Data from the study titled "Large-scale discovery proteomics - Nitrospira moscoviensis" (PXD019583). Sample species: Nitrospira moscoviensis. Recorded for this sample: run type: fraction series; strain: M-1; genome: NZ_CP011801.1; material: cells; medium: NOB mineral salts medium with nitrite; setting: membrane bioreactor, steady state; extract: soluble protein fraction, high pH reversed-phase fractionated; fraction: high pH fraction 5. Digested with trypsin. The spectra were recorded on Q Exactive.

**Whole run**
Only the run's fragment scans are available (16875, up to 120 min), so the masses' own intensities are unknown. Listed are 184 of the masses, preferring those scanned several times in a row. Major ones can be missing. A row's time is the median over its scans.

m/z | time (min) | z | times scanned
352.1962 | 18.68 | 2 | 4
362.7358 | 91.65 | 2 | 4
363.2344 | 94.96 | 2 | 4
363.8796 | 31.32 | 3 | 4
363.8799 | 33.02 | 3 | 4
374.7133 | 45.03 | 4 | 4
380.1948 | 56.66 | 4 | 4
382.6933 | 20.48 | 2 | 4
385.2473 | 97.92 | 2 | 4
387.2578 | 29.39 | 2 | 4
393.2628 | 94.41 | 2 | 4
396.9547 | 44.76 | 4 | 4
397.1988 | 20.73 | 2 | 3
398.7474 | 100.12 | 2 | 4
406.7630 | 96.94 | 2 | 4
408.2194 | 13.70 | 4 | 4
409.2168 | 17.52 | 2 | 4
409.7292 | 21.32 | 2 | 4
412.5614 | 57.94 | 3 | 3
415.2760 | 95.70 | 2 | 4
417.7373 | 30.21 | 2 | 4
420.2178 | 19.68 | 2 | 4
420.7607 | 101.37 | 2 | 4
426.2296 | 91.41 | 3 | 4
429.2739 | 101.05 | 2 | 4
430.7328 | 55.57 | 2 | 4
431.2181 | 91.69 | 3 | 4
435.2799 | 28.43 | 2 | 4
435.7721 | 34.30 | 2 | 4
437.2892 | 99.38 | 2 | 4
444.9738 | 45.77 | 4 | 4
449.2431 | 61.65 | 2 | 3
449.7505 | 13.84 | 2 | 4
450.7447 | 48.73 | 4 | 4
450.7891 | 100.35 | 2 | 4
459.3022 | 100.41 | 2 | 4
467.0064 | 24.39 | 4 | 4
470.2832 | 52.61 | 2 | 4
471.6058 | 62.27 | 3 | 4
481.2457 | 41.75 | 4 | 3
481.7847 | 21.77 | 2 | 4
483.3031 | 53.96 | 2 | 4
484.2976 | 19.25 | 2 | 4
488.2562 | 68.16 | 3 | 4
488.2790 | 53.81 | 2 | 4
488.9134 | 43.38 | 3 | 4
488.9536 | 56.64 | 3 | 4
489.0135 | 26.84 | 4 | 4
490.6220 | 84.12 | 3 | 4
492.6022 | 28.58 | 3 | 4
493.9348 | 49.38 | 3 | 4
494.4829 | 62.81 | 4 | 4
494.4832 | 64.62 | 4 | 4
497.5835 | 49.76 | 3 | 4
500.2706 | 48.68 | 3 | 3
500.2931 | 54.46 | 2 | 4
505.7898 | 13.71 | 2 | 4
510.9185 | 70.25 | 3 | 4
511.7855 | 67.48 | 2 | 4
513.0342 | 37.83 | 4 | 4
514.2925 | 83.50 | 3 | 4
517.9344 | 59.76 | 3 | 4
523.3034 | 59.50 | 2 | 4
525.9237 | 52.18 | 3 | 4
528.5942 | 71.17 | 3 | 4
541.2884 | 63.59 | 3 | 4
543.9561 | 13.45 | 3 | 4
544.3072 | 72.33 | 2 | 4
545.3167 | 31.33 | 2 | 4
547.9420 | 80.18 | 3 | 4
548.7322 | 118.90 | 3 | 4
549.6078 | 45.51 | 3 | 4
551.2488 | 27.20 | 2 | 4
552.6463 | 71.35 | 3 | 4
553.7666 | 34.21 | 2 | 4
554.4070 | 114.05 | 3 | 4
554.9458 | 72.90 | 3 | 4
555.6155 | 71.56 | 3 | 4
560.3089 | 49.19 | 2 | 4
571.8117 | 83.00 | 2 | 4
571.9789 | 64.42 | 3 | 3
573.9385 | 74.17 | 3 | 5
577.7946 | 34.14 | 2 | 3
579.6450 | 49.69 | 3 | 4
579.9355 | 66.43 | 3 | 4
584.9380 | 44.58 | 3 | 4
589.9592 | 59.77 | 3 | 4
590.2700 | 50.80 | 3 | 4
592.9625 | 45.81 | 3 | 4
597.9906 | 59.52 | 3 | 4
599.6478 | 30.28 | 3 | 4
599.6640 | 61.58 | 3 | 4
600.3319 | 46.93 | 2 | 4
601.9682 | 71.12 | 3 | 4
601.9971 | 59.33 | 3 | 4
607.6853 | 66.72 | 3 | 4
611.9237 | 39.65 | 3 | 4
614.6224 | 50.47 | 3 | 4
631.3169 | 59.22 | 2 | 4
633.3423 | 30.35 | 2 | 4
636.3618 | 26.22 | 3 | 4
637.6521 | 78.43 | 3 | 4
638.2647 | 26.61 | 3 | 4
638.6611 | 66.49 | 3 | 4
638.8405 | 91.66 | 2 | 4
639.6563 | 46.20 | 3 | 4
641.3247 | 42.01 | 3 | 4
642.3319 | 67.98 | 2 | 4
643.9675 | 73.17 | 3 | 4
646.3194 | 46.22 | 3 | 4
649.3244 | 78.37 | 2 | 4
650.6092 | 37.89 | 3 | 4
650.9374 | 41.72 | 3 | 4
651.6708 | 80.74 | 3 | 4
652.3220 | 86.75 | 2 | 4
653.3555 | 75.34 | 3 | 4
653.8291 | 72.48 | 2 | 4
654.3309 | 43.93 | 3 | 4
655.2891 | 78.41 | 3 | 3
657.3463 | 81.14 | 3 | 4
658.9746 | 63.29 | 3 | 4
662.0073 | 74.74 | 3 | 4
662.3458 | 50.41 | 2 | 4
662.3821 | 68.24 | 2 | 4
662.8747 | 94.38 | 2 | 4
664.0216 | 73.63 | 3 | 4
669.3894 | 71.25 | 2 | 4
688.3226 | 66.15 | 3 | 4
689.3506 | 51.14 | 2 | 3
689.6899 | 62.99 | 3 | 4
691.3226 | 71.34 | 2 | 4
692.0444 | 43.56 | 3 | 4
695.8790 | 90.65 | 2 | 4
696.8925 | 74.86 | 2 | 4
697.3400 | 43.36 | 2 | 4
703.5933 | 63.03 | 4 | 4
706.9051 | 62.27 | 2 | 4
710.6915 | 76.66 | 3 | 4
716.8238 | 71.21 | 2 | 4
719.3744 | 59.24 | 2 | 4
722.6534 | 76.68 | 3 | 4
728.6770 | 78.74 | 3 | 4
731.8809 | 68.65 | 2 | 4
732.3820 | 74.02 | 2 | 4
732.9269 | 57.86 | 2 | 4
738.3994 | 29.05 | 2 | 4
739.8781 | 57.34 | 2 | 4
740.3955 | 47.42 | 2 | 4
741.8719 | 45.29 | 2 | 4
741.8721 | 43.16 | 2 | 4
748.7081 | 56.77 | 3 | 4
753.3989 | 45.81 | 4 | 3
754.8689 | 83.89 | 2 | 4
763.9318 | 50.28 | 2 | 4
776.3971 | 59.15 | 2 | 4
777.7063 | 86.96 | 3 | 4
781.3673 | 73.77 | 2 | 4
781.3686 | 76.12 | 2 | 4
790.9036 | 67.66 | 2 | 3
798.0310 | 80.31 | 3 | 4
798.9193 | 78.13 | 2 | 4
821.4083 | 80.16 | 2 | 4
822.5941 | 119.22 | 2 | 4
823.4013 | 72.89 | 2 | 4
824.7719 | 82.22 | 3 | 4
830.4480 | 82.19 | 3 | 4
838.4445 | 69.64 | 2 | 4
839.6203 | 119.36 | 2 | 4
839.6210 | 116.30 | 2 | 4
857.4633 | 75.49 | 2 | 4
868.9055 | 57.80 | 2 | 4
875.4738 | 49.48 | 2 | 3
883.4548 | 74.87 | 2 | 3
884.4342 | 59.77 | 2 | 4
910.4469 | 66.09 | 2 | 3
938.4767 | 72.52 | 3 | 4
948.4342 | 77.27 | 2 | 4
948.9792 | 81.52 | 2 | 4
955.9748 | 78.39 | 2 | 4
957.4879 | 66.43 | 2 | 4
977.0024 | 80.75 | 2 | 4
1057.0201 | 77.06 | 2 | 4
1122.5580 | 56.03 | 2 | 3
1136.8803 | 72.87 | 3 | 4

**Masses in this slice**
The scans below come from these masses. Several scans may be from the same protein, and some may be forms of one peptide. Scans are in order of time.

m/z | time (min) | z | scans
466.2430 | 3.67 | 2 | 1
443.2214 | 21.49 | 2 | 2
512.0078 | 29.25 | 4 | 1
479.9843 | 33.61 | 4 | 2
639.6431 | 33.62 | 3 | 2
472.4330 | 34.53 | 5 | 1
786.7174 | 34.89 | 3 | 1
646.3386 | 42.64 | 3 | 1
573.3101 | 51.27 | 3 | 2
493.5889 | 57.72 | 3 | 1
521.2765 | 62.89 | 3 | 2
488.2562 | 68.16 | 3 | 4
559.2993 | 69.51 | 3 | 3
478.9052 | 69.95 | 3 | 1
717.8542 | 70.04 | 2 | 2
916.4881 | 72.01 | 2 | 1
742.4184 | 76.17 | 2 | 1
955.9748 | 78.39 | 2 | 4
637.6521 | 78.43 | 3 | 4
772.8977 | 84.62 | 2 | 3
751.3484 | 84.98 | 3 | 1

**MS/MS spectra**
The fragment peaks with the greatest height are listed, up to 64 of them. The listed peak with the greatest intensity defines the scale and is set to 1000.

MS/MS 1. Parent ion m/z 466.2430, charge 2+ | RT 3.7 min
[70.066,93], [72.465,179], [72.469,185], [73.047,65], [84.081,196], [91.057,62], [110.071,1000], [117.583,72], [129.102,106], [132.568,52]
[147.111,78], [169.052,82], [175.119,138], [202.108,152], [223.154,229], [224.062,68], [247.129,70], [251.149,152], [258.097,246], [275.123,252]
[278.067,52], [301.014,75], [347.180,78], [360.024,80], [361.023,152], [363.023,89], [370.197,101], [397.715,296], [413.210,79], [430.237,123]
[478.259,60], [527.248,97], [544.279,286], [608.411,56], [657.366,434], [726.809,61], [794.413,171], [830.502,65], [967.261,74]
Possible identities: {"HHINPTGR": 0.99}
Annotated peaks:
70.066 → immonium P
110.071 → immonium H
175.119 → y1
223.154 → int HI-CO
247.129 → a2
251.149 → int HI
275.123 → b2
370.197 → b3-H2O
397.715 → y7^2
413.210 → y4-NH3
430.237 → y4
544.279 → y5
657.366 → y6

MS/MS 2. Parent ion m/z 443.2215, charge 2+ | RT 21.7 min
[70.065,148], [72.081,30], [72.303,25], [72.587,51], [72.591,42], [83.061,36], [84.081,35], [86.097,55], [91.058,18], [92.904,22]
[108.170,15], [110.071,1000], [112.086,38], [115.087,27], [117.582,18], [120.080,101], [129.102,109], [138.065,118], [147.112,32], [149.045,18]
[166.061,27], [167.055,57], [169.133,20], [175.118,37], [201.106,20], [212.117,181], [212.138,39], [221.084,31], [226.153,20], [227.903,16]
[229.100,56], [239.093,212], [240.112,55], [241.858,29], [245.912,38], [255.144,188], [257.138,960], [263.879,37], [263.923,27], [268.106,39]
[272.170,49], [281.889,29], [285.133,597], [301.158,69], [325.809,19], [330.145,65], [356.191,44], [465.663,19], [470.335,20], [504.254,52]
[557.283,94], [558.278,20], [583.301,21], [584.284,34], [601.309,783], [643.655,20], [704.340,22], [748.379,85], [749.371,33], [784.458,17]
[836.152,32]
Possible identities: {"HFPMTPR": 0.99}
Annotated peaks:
70.065 → immonium P
110.071 → immonium H
112.086 → immonium R-NH3
120.080 → immonium F
175.118 → y1
201.106 → int PM-CO
229.100 → int PM
255.144 → y2-NH3
257.138 → a2
272.170 → y2
285.133 → b2
301.158 → y5^2
330.145 → int PMT
356.191 → y3-NH3
504.254 → y4
583.301 → y5-H2O
584.284 → y5-NH3
601.309 → y5
748.379 → y6

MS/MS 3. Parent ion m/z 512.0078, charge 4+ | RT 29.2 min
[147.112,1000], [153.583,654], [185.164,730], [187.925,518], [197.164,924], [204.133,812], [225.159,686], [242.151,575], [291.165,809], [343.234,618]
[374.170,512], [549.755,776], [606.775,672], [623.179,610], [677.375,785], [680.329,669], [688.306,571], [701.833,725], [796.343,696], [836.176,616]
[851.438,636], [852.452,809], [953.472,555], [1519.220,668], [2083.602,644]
Possible identities: {"KIIVDTYGGHGSHGGGAFSGK": 0.90}
Annotated peaks:
147.112 → y1
204.133 → y2
225.159 → b2-NH3
291.165 → y3
549.755 → y12^2
606.775 → y14^2
680.329 → y8
688.306 → y15^2
796.343 → y17^2

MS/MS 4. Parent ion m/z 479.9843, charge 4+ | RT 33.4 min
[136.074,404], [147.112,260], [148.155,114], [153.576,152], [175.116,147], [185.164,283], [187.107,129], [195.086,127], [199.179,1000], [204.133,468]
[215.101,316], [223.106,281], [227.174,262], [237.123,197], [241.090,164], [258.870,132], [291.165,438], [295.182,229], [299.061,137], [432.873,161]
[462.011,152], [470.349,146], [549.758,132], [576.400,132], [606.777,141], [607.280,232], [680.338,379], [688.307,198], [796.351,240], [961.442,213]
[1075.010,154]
Relative to scan 3, this peptide measures about 128.09 Da lighter. Recurring here: that scan's y1, y2, y3, y8, y12^2, y14^2, y15^2 and y17^2.
Possible identities: {"IIVDTYGGHGSHGGGAFSGK": 0.99}
Annotated peaks:
136.074 → immonium Y
147.112 → y1
187.107 → y2-NH3
195.086 → int GH
199.179 → a2
204.133 → y2
215.101 → int VD
227.174 → b2
291.165 → y3
549.758 → y12^2
606.777 → y14^2
680.338 → y8
688.307 → y15^2
796.351 → y17^2
961.442 → y11

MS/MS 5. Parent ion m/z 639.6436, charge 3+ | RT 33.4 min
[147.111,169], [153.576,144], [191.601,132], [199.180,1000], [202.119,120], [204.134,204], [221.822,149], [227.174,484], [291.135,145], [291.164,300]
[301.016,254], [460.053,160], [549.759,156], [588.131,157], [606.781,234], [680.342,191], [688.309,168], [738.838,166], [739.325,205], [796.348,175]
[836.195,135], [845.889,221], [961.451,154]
Same neutral mass as scan 4, in a different charge state and at about the same time. Recurring here: that scan's y2, y3, y8, y11, y12^2, y14^2, y15^2 and y17^2.
Possible identities: {"IIVDTYGGHGSHGGGAFSGK": 0.99}
Annotated peaks:
147.111 → y1
199.180 → a2
204.134 → y2
227.174 → b2
291.164 → y3
549.759 → y12^2
606.781 → y14^2
680.342 → y8
688.309 → y15^2
738.838 → y16^2
796.348 → y17^2
845.889 → y18^2
961.451 → y11

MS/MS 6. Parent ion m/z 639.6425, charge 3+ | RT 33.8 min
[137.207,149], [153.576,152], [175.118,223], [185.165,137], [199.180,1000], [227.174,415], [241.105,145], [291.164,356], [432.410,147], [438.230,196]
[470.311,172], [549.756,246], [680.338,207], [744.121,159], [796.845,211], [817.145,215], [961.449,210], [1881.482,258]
The same neutral mass as scan 4, in a different charge state and at about the same time. The peaks in common include scan 4's b2, y3, y8, y11 and y12^2.
Possible identities: {"IIVDTYGGHGSHGGGAFSGK": 0.90}
Annotated peaks:
199.180 → a2
227.174 → b2
291.164 → y3
438.230 → y4
549.756 → y12^2
680.338 → y8
961.449 → y11

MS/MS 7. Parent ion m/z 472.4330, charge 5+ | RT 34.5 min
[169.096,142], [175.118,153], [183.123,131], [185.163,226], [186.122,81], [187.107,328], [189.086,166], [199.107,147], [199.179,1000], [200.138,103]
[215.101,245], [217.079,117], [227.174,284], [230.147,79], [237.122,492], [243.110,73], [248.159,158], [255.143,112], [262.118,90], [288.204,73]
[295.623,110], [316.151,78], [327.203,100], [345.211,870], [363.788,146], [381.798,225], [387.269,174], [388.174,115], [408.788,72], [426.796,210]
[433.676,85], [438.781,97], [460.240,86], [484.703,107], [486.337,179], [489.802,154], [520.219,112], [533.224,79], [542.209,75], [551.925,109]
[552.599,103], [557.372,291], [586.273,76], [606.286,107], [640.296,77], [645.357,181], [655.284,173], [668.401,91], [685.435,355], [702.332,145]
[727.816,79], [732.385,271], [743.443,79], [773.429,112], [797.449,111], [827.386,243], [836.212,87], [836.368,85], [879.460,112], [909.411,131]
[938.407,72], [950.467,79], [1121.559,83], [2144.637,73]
Against scan 5, the neutral mass is about 441.22 Da heavier. Shared peaks include scan 5's b2. Shifted by that mass, divided by the ion's charge: scan 5's y2 to 645.357 (y6 here), y3 to 732.385 (y7 here), y8 to 1121.559 (y12 here), y14^2 to 827.386 (y18^2 here).
Possible identities: {"IIVDTYGGHGSHGGGAFSGKDPTK": 0.90}
Annotated peaks:
199.179 → a2
227.174 → b2
230.147 → y2-H2O
243.110 → int GGGA
248.159 → y2
316.151 → int VDT
327.203 → y3-H2O
345.211 → y3
460.240 → y4
551.925 → y18^3
606.286 → y19^3
645.357 → y6
732.385 → y7
827.386 → y18^2
879.460 → y8
1121.559 → y12

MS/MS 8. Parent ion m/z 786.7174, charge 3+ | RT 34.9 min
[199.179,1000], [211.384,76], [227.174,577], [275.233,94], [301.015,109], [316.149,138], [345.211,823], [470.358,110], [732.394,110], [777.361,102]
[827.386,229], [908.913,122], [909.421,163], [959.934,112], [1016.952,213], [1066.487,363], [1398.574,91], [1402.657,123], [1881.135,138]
The same neutral mass as scan 7, in a different charge state and at about the same time. The peaks in common include that scan's b2, y3 and y18^2.
Possible identities: {"IIVDTYGGHGSHGGGAFSGKDPTK": 0.90}
Annotated peaks:
199.179 → a2
227.174 → b2
316.149 → int VDT
345.211 → y3
827.386 → y18^2
908.913 → y19^2
909.421 → y19^2 M+1
1016.952 → y21^2
1066.487 → y22^2
1402.657 → y15

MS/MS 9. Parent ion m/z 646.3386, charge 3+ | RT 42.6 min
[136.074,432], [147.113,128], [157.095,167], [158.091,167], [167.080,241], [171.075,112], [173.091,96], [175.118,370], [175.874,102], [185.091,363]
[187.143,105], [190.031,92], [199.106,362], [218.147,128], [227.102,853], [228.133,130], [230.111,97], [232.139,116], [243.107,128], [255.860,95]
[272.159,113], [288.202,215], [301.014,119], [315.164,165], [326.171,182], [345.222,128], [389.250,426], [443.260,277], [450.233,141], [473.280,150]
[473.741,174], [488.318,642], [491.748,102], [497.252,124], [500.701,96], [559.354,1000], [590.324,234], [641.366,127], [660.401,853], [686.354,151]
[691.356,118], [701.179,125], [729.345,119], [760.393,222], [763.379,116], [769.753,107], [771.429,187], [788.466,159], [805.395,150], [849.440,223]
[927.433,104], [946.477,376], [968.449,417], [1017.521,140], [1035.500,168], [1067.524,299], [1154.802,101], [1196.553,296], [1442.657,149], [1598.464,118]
Possible identities: {"KSQVFSTAADNQTAVTIR": 0.99}
Annotated peaks:
158.091 → y1-NH3
173.091 → int TA
175.118 → y1
199.106 → b2-NH3
228.133 → int QV
230.111 → int QT
243.107 → int NQ
272.159 → int TAV
288.202 → y2
315.164 → int SQV
389.250 → y3
443.260 → b4
488.318 → y4
559.354 → y5
590.324 → b5
660.401 → y6
760.393 → b7-H2O
771.429 → y7-NH3
788.466 → y7
849.440 → b8
1017.521 → y9
1035.500 → b10

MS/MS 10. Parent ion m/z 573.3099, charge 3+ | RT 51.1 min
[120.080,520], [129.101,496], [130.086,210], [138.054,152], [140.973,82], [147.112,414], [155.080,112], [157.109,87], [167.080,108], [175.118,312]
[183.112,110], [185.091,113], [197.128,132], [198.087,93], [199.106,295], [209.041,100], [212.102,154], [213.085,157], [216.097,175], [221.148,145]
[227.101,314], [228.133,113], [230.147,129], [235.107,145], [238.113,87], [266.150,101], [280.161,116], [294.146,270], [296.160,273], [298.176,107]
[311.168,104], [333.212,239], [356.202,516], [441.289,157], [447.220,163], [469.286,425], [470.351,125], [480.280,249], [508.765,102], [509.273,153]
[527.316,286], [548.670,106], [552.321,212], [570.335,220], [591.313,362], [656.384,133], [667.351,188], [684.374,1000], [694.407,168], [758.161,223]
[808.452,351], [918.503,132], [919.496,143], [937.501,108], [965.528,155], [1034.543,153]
Possible identities: {"RQAITNPENTIFSVK": 0.99}
Annotated peaks:
120.080 → immonium F
129.101 → y1-H2O
130.086 → y1-NH3
147.112 → y1
198.087 → int TN-H2O
199.106 → int PE-CO
212.102 → int NP
216.097 → int TN
227.101 → int PE
235.107 → int FS
333.212 → y3
356.202 → b3
441.289 → a4
447.220 → b8-NH3^2
469.286 → b4
480.280 → y4
508.765 → y9-H2O^2
552.321 → b5-H2O
570.335 → b5
656.384 → a6
667.351 → b6-NH3
684.374 → b6
694.407 → y6
808.452 → y7
937.501 → y8
1034.543 → y9

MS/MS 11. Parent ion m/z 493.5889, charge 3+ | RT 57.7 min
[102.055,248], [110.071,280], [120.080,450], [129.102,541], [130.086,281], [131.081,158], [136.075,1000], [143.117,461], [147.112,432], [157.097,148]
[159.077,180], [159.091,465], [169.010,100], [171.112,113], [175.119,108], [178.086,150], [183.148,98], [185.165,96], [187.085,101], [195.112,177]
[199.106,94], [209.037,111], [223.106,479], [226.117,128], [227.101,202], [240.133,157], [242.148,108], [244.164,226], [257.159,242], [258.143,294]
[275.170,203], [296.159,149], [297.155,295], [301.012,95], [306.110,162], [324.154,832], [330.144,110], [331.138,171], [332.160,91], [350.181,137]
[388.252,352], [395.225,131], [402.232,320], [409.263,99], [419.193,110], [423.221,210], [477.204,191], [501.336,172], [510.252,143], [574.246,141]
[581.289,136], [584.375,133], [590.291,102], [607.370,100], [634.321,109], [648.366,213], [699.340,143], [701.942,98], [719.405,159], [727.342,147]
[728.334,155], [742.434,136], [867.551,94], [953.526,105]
Possible identities: {"YSPPEVSAM[+15.9949]ILQK": 0.99}
Annotated peaks:
102.055 → immonium E
129.102 → y1-H2O
130.086 → y1-NH3
136.075 → immonium Y
147.112 → y1
223.106 → a2
257.159 → y2-H2O
258.143 → y2-NH3
275.170 → y2
306.110 → int SAM[+15.9949]
324.154 → int PPE
330.144 → b3-H2O
332.160 → int AM[+15.9949]I
388.252 → y3
419.193 → int SAM[+15.9949]I
423.221 → int PPEV
501.336 → y4
510.252 → int PPEVS
574.246 → b5
581.289 → int PPEVSA
584.375 → y5-CH4SO
648.366 → y5
719.405 → y6
742.434 → y7-CH4SO

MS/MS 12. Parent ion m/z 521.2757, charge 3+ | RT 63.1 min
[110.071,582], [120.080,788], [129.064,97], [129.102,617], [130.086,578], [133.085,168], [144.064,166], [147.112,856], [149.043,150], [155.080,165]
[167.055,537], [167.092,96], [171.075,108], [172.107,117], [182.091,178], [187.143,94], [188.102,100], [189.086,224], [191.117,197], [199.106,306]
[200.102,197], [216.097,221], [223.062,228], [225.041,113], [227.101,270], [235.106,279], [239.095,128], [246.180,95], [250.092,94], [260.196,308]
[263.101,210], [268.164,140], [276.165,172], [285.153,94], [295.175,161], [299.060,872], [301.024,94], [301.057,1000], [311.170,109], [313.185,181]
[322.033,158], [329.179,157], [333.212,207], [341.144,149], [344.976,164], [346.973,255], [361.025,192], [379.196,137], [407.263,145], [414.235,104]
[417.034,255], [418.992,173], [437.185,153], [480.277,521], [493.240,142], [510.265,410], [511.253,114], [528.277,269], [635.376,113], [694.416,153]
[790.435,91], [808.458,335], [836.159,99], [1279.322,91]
Against scan 10, this peptide measures about 156.10 Da lighter. Recurring here: scan 10's y1, y3, y4, y6 and y7. Shifted by that mass: scan 10's b3 to 200.102 (b2 here), b4 to 313.185 (b3 here), b5 to 414.235 (b4 here), b6 to 528.277 (b5 here).
Possible identities: {"QAITNPENTIFSVK": 0.99}
Annotated peaks:
120.080 → immonium F
129.102 → y1-H2O
130.086 → y1-NH3
147.112 → y1
172.107 → a2
182.091 → b2-H2O
200.102 → b2
246.180 → y2
295.175 → b3-H2O
311.170 → int ITN-H2O
313.185 → b3
329.179 → int ITN
333.212 → y3
341.144 → int NPE
414.235 → b4
480.277 → y4
510.265 → b5-H2O
511.253 → b5-NH3
528.277 → b5
694.416 → y6
790.435 → y7-H2O
808.458 → y7

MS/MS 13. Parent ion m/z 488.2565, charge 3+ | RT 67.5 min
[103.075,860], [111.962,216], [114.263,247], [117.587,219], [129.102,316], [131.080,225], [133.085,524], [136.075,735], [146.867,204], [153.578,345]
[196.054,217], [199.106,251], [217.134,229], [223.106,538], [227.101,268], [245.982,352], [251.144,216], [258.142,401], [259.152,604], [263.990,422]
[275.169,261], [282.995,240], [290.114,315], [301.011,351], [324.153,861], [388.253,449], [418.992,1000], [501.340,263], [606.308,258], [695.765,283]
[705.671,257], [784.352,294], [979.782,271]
Relative to scan 11, the neutral mass is about 16.00 Da lighter. The peaks in common include that scan's y2, y3 and y4.
Possible identities: {"YSPPEVSAMILQK": 0.90}
Annotated peaks:
129.102 → y1-H2O
136.075 → immonium Y
223.106 → a2
258.142 → y2-NH3
275.169 → y2
290.114 → int SAM
324.153 → int PPE
388.253 → y3
501.340 → y4

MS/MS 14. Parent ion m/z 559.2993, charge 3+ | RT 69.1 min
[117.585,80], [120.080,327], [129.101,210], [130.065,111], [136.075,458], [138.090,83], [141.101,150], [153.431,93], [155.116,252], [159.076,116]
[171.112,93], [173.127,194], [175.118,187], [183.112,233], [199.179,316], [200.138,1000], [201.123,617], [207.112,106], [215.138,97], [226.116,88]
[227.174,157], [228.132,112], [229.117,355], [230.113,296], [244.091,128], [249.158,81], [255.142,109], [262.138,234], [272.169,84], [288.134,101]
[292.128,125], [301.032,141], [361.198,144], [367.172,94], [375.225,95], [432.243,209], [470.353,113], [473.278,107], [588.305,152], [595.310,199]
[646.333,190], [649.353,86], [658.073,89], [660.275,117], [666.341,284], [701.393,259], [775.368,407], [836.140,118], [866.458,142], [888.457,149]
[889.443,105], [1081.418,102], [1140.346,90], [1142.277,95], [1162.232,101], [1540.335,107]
Possible identities: {"IINEPTAASLAYGLDK": 0.90}
Annotated peaks:
129.101 → y1-H2O
136.075 → immonium Y
199.179 → a2
227.174 → b2
230.113 → int AAS
262.138 → y2
292.128 → int AYG
375.225 → y3
432.243 → y4
595.310 → y5
666.341 → y6
866.458 → y8

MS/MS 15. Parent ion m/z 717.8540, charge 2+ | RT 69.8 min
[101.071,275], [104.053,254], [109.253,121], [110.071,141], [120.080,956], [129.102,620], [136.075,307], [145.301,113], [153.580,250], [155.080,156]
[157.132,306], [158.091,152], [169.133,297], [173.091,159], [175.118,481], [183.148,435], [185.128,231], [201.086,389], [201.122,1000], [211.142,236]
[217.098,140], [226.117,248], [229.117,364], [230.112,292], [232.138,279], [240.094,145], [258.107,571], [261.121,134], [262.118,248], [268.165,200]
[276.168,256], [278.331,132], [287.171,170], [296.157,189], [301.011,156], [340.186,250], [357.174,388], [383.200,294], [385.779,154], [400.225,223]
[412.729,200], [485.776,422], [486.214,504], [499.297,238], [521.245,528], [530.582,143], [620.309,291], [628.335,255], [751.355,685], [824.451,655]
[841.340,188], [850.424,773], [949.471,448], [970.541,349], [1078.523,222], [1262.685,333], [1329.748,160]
Possible identities: {"DIQEVVMVGGMTR": 0.99}
Annotated peaks:
101.071 → immonium Q
104.053 → immonium M
158.091 → y1-NH3
175.118 → y1
201.122 → a2
229.117 → b2
276.168 → y2
357.174 → b3
486.214 → b4
521.245 → y5
620.309 → y6
751.355 → y7
850.424 → y8
1078.523 → y10

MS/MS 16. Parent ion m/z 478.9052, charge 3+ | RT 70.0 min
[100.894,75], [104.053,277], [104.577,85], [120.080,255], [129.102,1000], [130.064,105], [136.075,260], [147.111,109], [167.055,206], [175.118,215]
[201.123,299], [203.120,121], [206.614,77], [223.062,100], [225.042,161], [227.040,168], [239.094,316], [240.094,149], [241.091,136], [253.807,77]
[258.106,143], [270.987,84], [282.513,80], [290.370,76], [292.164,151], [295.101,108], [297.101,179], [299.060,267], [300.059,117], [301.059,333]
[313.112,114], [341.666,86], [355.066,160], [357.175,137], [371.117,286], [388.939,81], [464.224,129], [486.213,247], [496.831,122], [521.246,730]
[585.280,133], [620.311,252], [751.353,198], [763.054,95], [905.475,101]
Same neutral mass as scan 15, in a different charge state and at about the same time. Shared peaks include that scan's b3, b4, y1, y5, y6 and y7.
Possible identities: {"DIQEVVMVGGMTR": 0.99}
Annotated peaks:
104.053 → immonium M
175.118 → y1
201.123 → a2
357.175 → b3
464.224 → y4
486.213 → b4
521.246 → y5
585.280 → b5
620.311 → y6
751.353 → y7

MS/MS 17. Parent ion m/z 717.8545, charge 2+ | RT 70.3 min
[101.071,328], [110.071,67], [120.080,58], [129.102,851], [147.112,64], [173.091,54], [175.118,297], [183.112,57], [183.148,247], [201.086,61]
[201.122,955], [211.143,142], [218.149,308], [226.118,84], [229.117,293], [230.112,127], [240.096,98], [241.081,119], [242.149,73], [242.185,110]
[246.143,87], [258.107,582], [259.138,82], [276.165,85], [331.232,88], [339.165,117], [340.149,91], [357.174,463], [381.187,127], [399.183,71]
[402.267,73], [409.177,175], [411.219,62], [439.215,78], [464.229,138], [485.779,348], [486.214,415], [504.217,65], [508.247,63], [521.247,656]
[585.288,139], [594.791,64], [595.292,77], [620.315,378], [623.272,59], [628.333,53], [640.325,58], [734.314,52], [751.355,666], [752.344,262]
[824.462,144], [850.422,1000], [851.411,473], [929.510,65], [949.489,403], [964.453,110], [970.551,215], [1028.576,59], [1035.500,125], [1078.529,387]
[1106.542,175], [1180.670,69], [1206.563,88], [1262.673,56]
The same neutral mass as scan 16, at another charge and at about the same time. Recurring here: that scan's b3, b4, b5, y1, y4, y5, y6 and y7.
Possible identities: {"DIQEVVMVGGMTR": 0.99}
Annotated peaks:
101.071 → immonium Q
175.118 → y1
201.122 → a2
229.117 → b2
230.112 → int QE-CO
240.096 → int QE-H2O
242.149 → int IQ
258.107 → int QE
259.138 → y2-NH3
276.165 → y2
339.165 → b3-H2O
340.149 → b3-NH3
357.174 → b3
464.229 → y4
486.214 → b4
504.217 → y5-NH3
521.247 → y5
585.288 → b5
594.791 → y11-H2O^2
595.292 → y11-NH3^2
620.315 → y6
751.355 → y7
850.422 → y8
949.489 → y9
1078.529 → y10

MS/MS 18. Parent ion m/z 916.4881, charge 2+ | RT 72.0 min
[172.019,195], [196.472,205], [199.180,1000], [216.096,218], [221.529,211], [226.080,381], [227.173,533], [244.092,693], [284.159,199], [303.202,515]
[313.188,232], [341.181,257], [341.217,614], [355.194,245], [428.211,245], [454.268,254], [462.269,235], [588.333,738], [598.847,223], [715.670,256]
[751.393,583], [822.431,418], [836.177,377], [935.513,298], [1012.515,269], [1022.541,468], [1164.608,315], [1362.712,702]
Compared with scan 14, the neutral mass is about 156.09 Da heavier. Recurring here: scan 14's b2. Moved by the same mass: that scan's y4 to 588.333 (y5 here), y5 to 751.393 (y6 here), y6 to 822.431 (y7 here), y8 to 1022.541 (y9 here).
Possible identities: {"IINEPTAASLAYGLDK[+27.9949]K": 0.70, "IINEPTAASLAYGLDKK[+27.9949]": 0.20}
Same sequence; the site is what is uncertain.
Annotated peaks (best match):
199.180 → a2
216.096 → int NE-CO
226.080 → int NE-H2O
227.173 → b2
244.092 → int NE
303.202 → y2
341.181 → int PTAA
341.217 → b3
428.211 → int PTAAS
588.333 → y5
751.393 → y6
822.431 → y7
935.513 → y8
1022.541 → y9
1164.608 → y11
1362.712 → y13

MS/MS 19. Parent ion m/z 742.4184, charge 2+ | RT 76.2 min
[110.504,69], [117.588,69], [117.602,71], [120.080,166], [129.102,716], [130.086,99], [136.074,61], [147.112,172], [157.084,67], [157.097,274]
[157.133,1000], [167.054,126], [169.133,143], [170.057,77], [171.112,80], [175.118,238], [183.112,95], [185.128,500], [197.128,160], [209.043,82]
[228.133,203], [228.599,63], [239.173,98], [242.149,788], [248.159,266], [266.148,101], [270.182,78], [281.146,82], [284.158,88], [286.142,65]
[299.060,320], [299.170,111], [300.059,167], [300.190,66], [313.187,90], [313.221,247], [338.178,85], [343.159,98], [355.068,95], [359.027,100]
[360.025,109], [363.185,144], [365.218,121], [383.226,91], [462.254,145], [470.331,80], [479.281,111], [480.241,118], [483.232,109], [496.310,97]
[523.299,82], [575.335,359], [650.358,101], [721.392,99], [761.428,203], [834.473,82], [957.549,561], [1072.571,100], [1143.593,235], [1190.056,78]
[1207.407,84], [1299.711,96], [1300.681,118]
Possible identities: {"AIGVADPVSVLVDTK": 0.99}
Annotated peaks:
129.102 → y1-H2O
130.086 → y1-NH3
147.112 → y1
157.097 → int GV
157.133 → a2
169.133 → int PV-CO
171.112 → int IG
185.128 → b2
197.128 → int PV
228.133 → int GVA
242.149 → b3
248.159 → y2
266.148 → int PVS-H2O
284.158 → int PVS
300.190 → int SVL
343.159 → int GVAD
363.185 → y3
383.226 → int PVSV
462.254 → y4
479.281 → y9^2
496.310 → int PVSVL
575.335 → y5
650.358 → y13^2
761.428 → y7
957.549 → y9
1072.571 → y10
1299.711 → y13

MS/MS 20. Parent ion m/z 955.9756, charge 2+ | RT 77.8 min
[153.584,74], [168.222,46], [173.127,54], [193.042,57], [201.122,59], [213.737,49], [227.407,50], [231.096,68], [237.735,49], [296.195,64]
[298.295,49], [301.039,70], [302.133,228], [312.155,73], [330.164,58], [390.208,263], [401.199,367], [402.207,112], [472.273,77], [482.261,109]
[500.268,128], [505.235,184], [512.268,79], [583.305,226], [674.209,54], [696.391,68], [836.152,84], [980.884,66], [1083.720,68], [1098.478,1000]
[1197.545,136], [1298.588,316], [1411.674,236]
Possible identities: {"VTEAVITVPAYFDDSQR": 0.99}
Annotated peaks:
173.127 → a2
201.122 → b2
231.096 → int TE
302.133 → int TEA
312.155 → b3-H2O
330.164 → b3
390.208 → y3
401.199 → b4
472.273 → a5
482.261 → b5-H2O
500.268 → b5
505.235 → y4
696.391 → b7-H2O
1098.478 → y9
1197.545 → y10
1298.588 → y11
1411.674 → y12

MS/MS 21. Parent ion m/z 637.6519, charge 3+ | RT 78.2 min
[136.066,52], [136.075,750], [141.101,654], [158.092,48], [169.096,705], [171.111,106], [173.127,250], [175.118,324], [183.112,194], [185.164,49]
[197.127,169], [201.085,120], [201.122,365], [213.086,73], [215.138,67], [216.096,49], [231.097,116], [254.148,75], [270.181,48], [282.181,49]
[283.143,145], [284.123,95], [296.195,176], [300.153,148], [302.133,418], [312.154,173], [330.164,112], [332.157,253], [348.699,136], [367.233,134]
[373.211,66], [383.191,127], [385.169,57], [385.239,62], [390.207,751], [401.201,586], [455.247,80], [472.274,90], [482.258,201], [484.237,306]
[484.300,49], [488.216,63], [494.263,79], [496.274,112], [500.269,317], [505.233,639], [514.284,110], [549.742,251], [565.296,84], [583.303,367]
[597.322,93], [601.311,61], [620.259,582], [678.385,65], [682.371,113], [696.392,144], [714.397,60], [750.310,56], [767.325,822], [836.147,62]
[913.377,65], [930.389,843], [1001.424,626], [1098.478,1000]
The same neutral mass as scan 20, at another charge and at about the same time. Recurring here: scan 20's b2, b3, b4, b5, y3, y4 and y9.
Possible identities: {"VTEAVITVPAYFDDSQR": 0.99}
Annotated peaks:
136.075 → immonium Y
141.101 → int PA-CO
158.092 → y1-NH3
169.096 → int PA
171.111 → int AV
173.127 → a2
175.118 → y1
183.112 → b2-H2O
197.127 → int VP
201.085 → int EA
201.122 → b2
213.086 → int TE-H2O
215.138 → int IT
216.096 → int SQ
231.097 → int TE
284.123 → int TEA-H2O
300.153 → int EAV
302.133 → int TEA
312.154 → b3-H2O
330.164 → b3
332.157 → int PAY
383.191 → b4-H2O
385.239 → int AVIT
390.207 → y3
401.201 → b4
472.274 → a5
482.258 → b5-H2O
500.269 → b5
505.233 → y4
549.742 → y9^2
620.259 → y5
696.392 → b7-H2O
714.397 → b7
767.325 → y6
930.389 → y7
1001.424 → y8
1098.478 → y9

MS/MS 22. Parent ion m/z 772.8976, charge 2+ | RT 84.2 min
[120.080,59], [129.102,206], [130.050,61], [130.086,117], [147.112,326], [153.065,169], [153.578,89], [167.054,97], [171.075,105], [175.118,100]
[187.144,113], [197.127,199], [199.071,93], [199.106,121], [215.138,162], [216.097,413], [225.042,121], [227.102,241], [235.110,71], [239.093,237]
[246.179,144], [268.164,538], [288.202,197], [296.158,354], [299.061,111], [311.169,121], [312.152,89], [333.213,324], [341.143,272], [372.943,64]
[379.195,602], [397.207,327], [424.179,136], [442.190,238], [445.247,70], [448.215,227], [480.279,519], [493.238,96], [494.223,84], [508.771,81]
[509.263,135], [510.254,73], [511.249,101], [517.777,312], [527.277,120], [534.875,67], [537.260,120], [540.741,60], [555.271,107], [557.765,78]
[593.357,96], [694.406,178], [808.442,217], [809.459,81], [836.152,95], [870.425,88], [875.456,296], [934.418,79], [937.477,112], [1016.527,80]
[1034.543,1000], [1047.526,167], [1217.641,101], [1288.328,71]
Compared with scan 12, this peptide measures about 17.02 Da lighter. The peaks in common include scan 12's y1, y2, y3, y4, y6 and y7. Shifted by that mass: scan 12's b3 to 296.158, b4 to 397.207, b5 to 511.249.
Possible identities: {"[-17.0265]-QAITNPENTIFSVK": 0.99}
Annotated peaks:
120.080 → immonium F
129.102 → y1-H2O
130.086 → y1-NH3
147.112 → y1
187.144 → int IT-CO
197.127 → int IT-H2O
199.106 → int PE-CO
215.138 → int IT
216.097 → int TN
227.102 → int PE
246.179 → y2
268.164 → a3
296.158 → b3
333.213 → y3
341.143 → int NPE
379.195 → b4-H2O
397.207 → b4
442.190 → int TNPE
480.279 → y4
493.238 → b5-H2O
494.223 → b5-NH3
508.771 → y9-H2O^2
509.263 → y9-NH3^2
511.249 → b5
517.777 → y9^2
555.271 → int PENTI
593.357 → y5
694.406 → y6
808.442 → y7
934.418 → b9-H2O
1016.527 → y9-H2O
1034.543 → y9

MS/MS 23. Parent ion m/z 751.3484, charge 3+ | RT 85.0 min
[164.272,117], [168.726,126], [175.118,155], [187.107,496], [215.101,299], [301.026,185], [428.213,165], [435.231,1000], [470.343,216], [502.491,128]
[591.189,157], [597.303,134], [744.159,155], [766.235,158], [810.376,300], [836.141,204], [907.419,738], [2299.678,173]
Possible identities: {"DVVNLTPADM[+15.9949]C[+57.0215]LPPYDPYR": 0.90}
Annotated peaks:
175.118 → y1
187.107 → a2
215.101 → b2
428.213 → b4
435.231 → y3
591.189 → int PADM[+15.9949]C[+57.0215]
810.376 → y6
907.419 → y7

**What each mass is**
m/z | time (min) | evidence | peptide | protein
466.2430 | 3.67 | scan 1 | HHINPTGR | metK
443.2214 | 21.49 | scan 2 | HFPMTPR | metK
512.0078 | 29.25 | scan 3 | KIIVDTYGGHGSHGGGAFSGK | metK
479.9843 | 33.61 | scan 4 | IIVDTYGGHGSHGGGAFSGK | metK
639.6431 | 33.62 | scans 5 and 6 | IIVDTYGGHGSHGGGAFSGK | metK
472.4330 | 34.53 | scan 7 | IIVDTYGGHGSHGGGAFSGKDPTK | metK
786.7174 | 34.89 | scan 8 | IIVDTYGGHGSHGGGAFSGKDPTK | metK
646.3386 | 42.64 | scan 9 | KSQVFSTAADNQTAVTIR | dnaK
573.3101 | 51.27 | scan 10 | RQAITNPENTIFSVK | dnaK
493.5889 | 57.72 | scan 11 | YSPPEVSAM[+15.9949]ILQK | dnaK
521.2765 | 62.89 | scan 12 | QAITNPENTIFSVK | dnaK
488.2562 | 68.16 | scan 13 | YSPPEVSAMILQK | dnaK
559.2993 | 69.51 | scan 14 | IINEPTAASLAYGLDK | dnaK
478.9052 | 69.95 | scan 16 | DIQEVVMVGGMTR | dnaK
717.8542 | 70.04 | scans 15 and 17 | DIQEVVMVGGMTR | dnaK
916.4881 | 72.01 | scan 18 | IINEPTAASLAYGLDK[+27.9949]K (site uncertain) | dnaK
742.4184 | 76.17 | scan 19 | AIGVADPVSVLVDTK | metK
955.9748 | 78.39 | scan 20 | VTEAVITVPAYFDDSQR | dnaK
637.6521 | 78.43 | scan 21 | VTEAVITVPAYFDDSQR | dnaK
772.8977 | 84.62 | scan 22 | [-17.0265]-QAITNPENTIFSVK | dnaK
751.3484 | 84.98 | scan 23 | DVVNLTPADM[+15.9949]C[+57.0215]LPPYDPYR | porA

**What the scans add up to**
- Scans 1, 2, 3, 4, 5, 6, 7, 8 and 19: 6 peptides of S-adenosylmethionine synthase (metK, A0A0K2G880). These scans cover residues 220-227, 243-267, 299-313 and 330-336 of its 382 residues.
- Scans 9, 10, 11, 12, 13, 14, 15, 16, 17, 18, 20, 21 and 22: 8 peptides of Chaperone protein DnaK (dnaK, A0A0K2GDF1). These scans cover residues 56-70, 110-122, 135-151, 168-184, 328-340 and 417-434 of its 639 residues.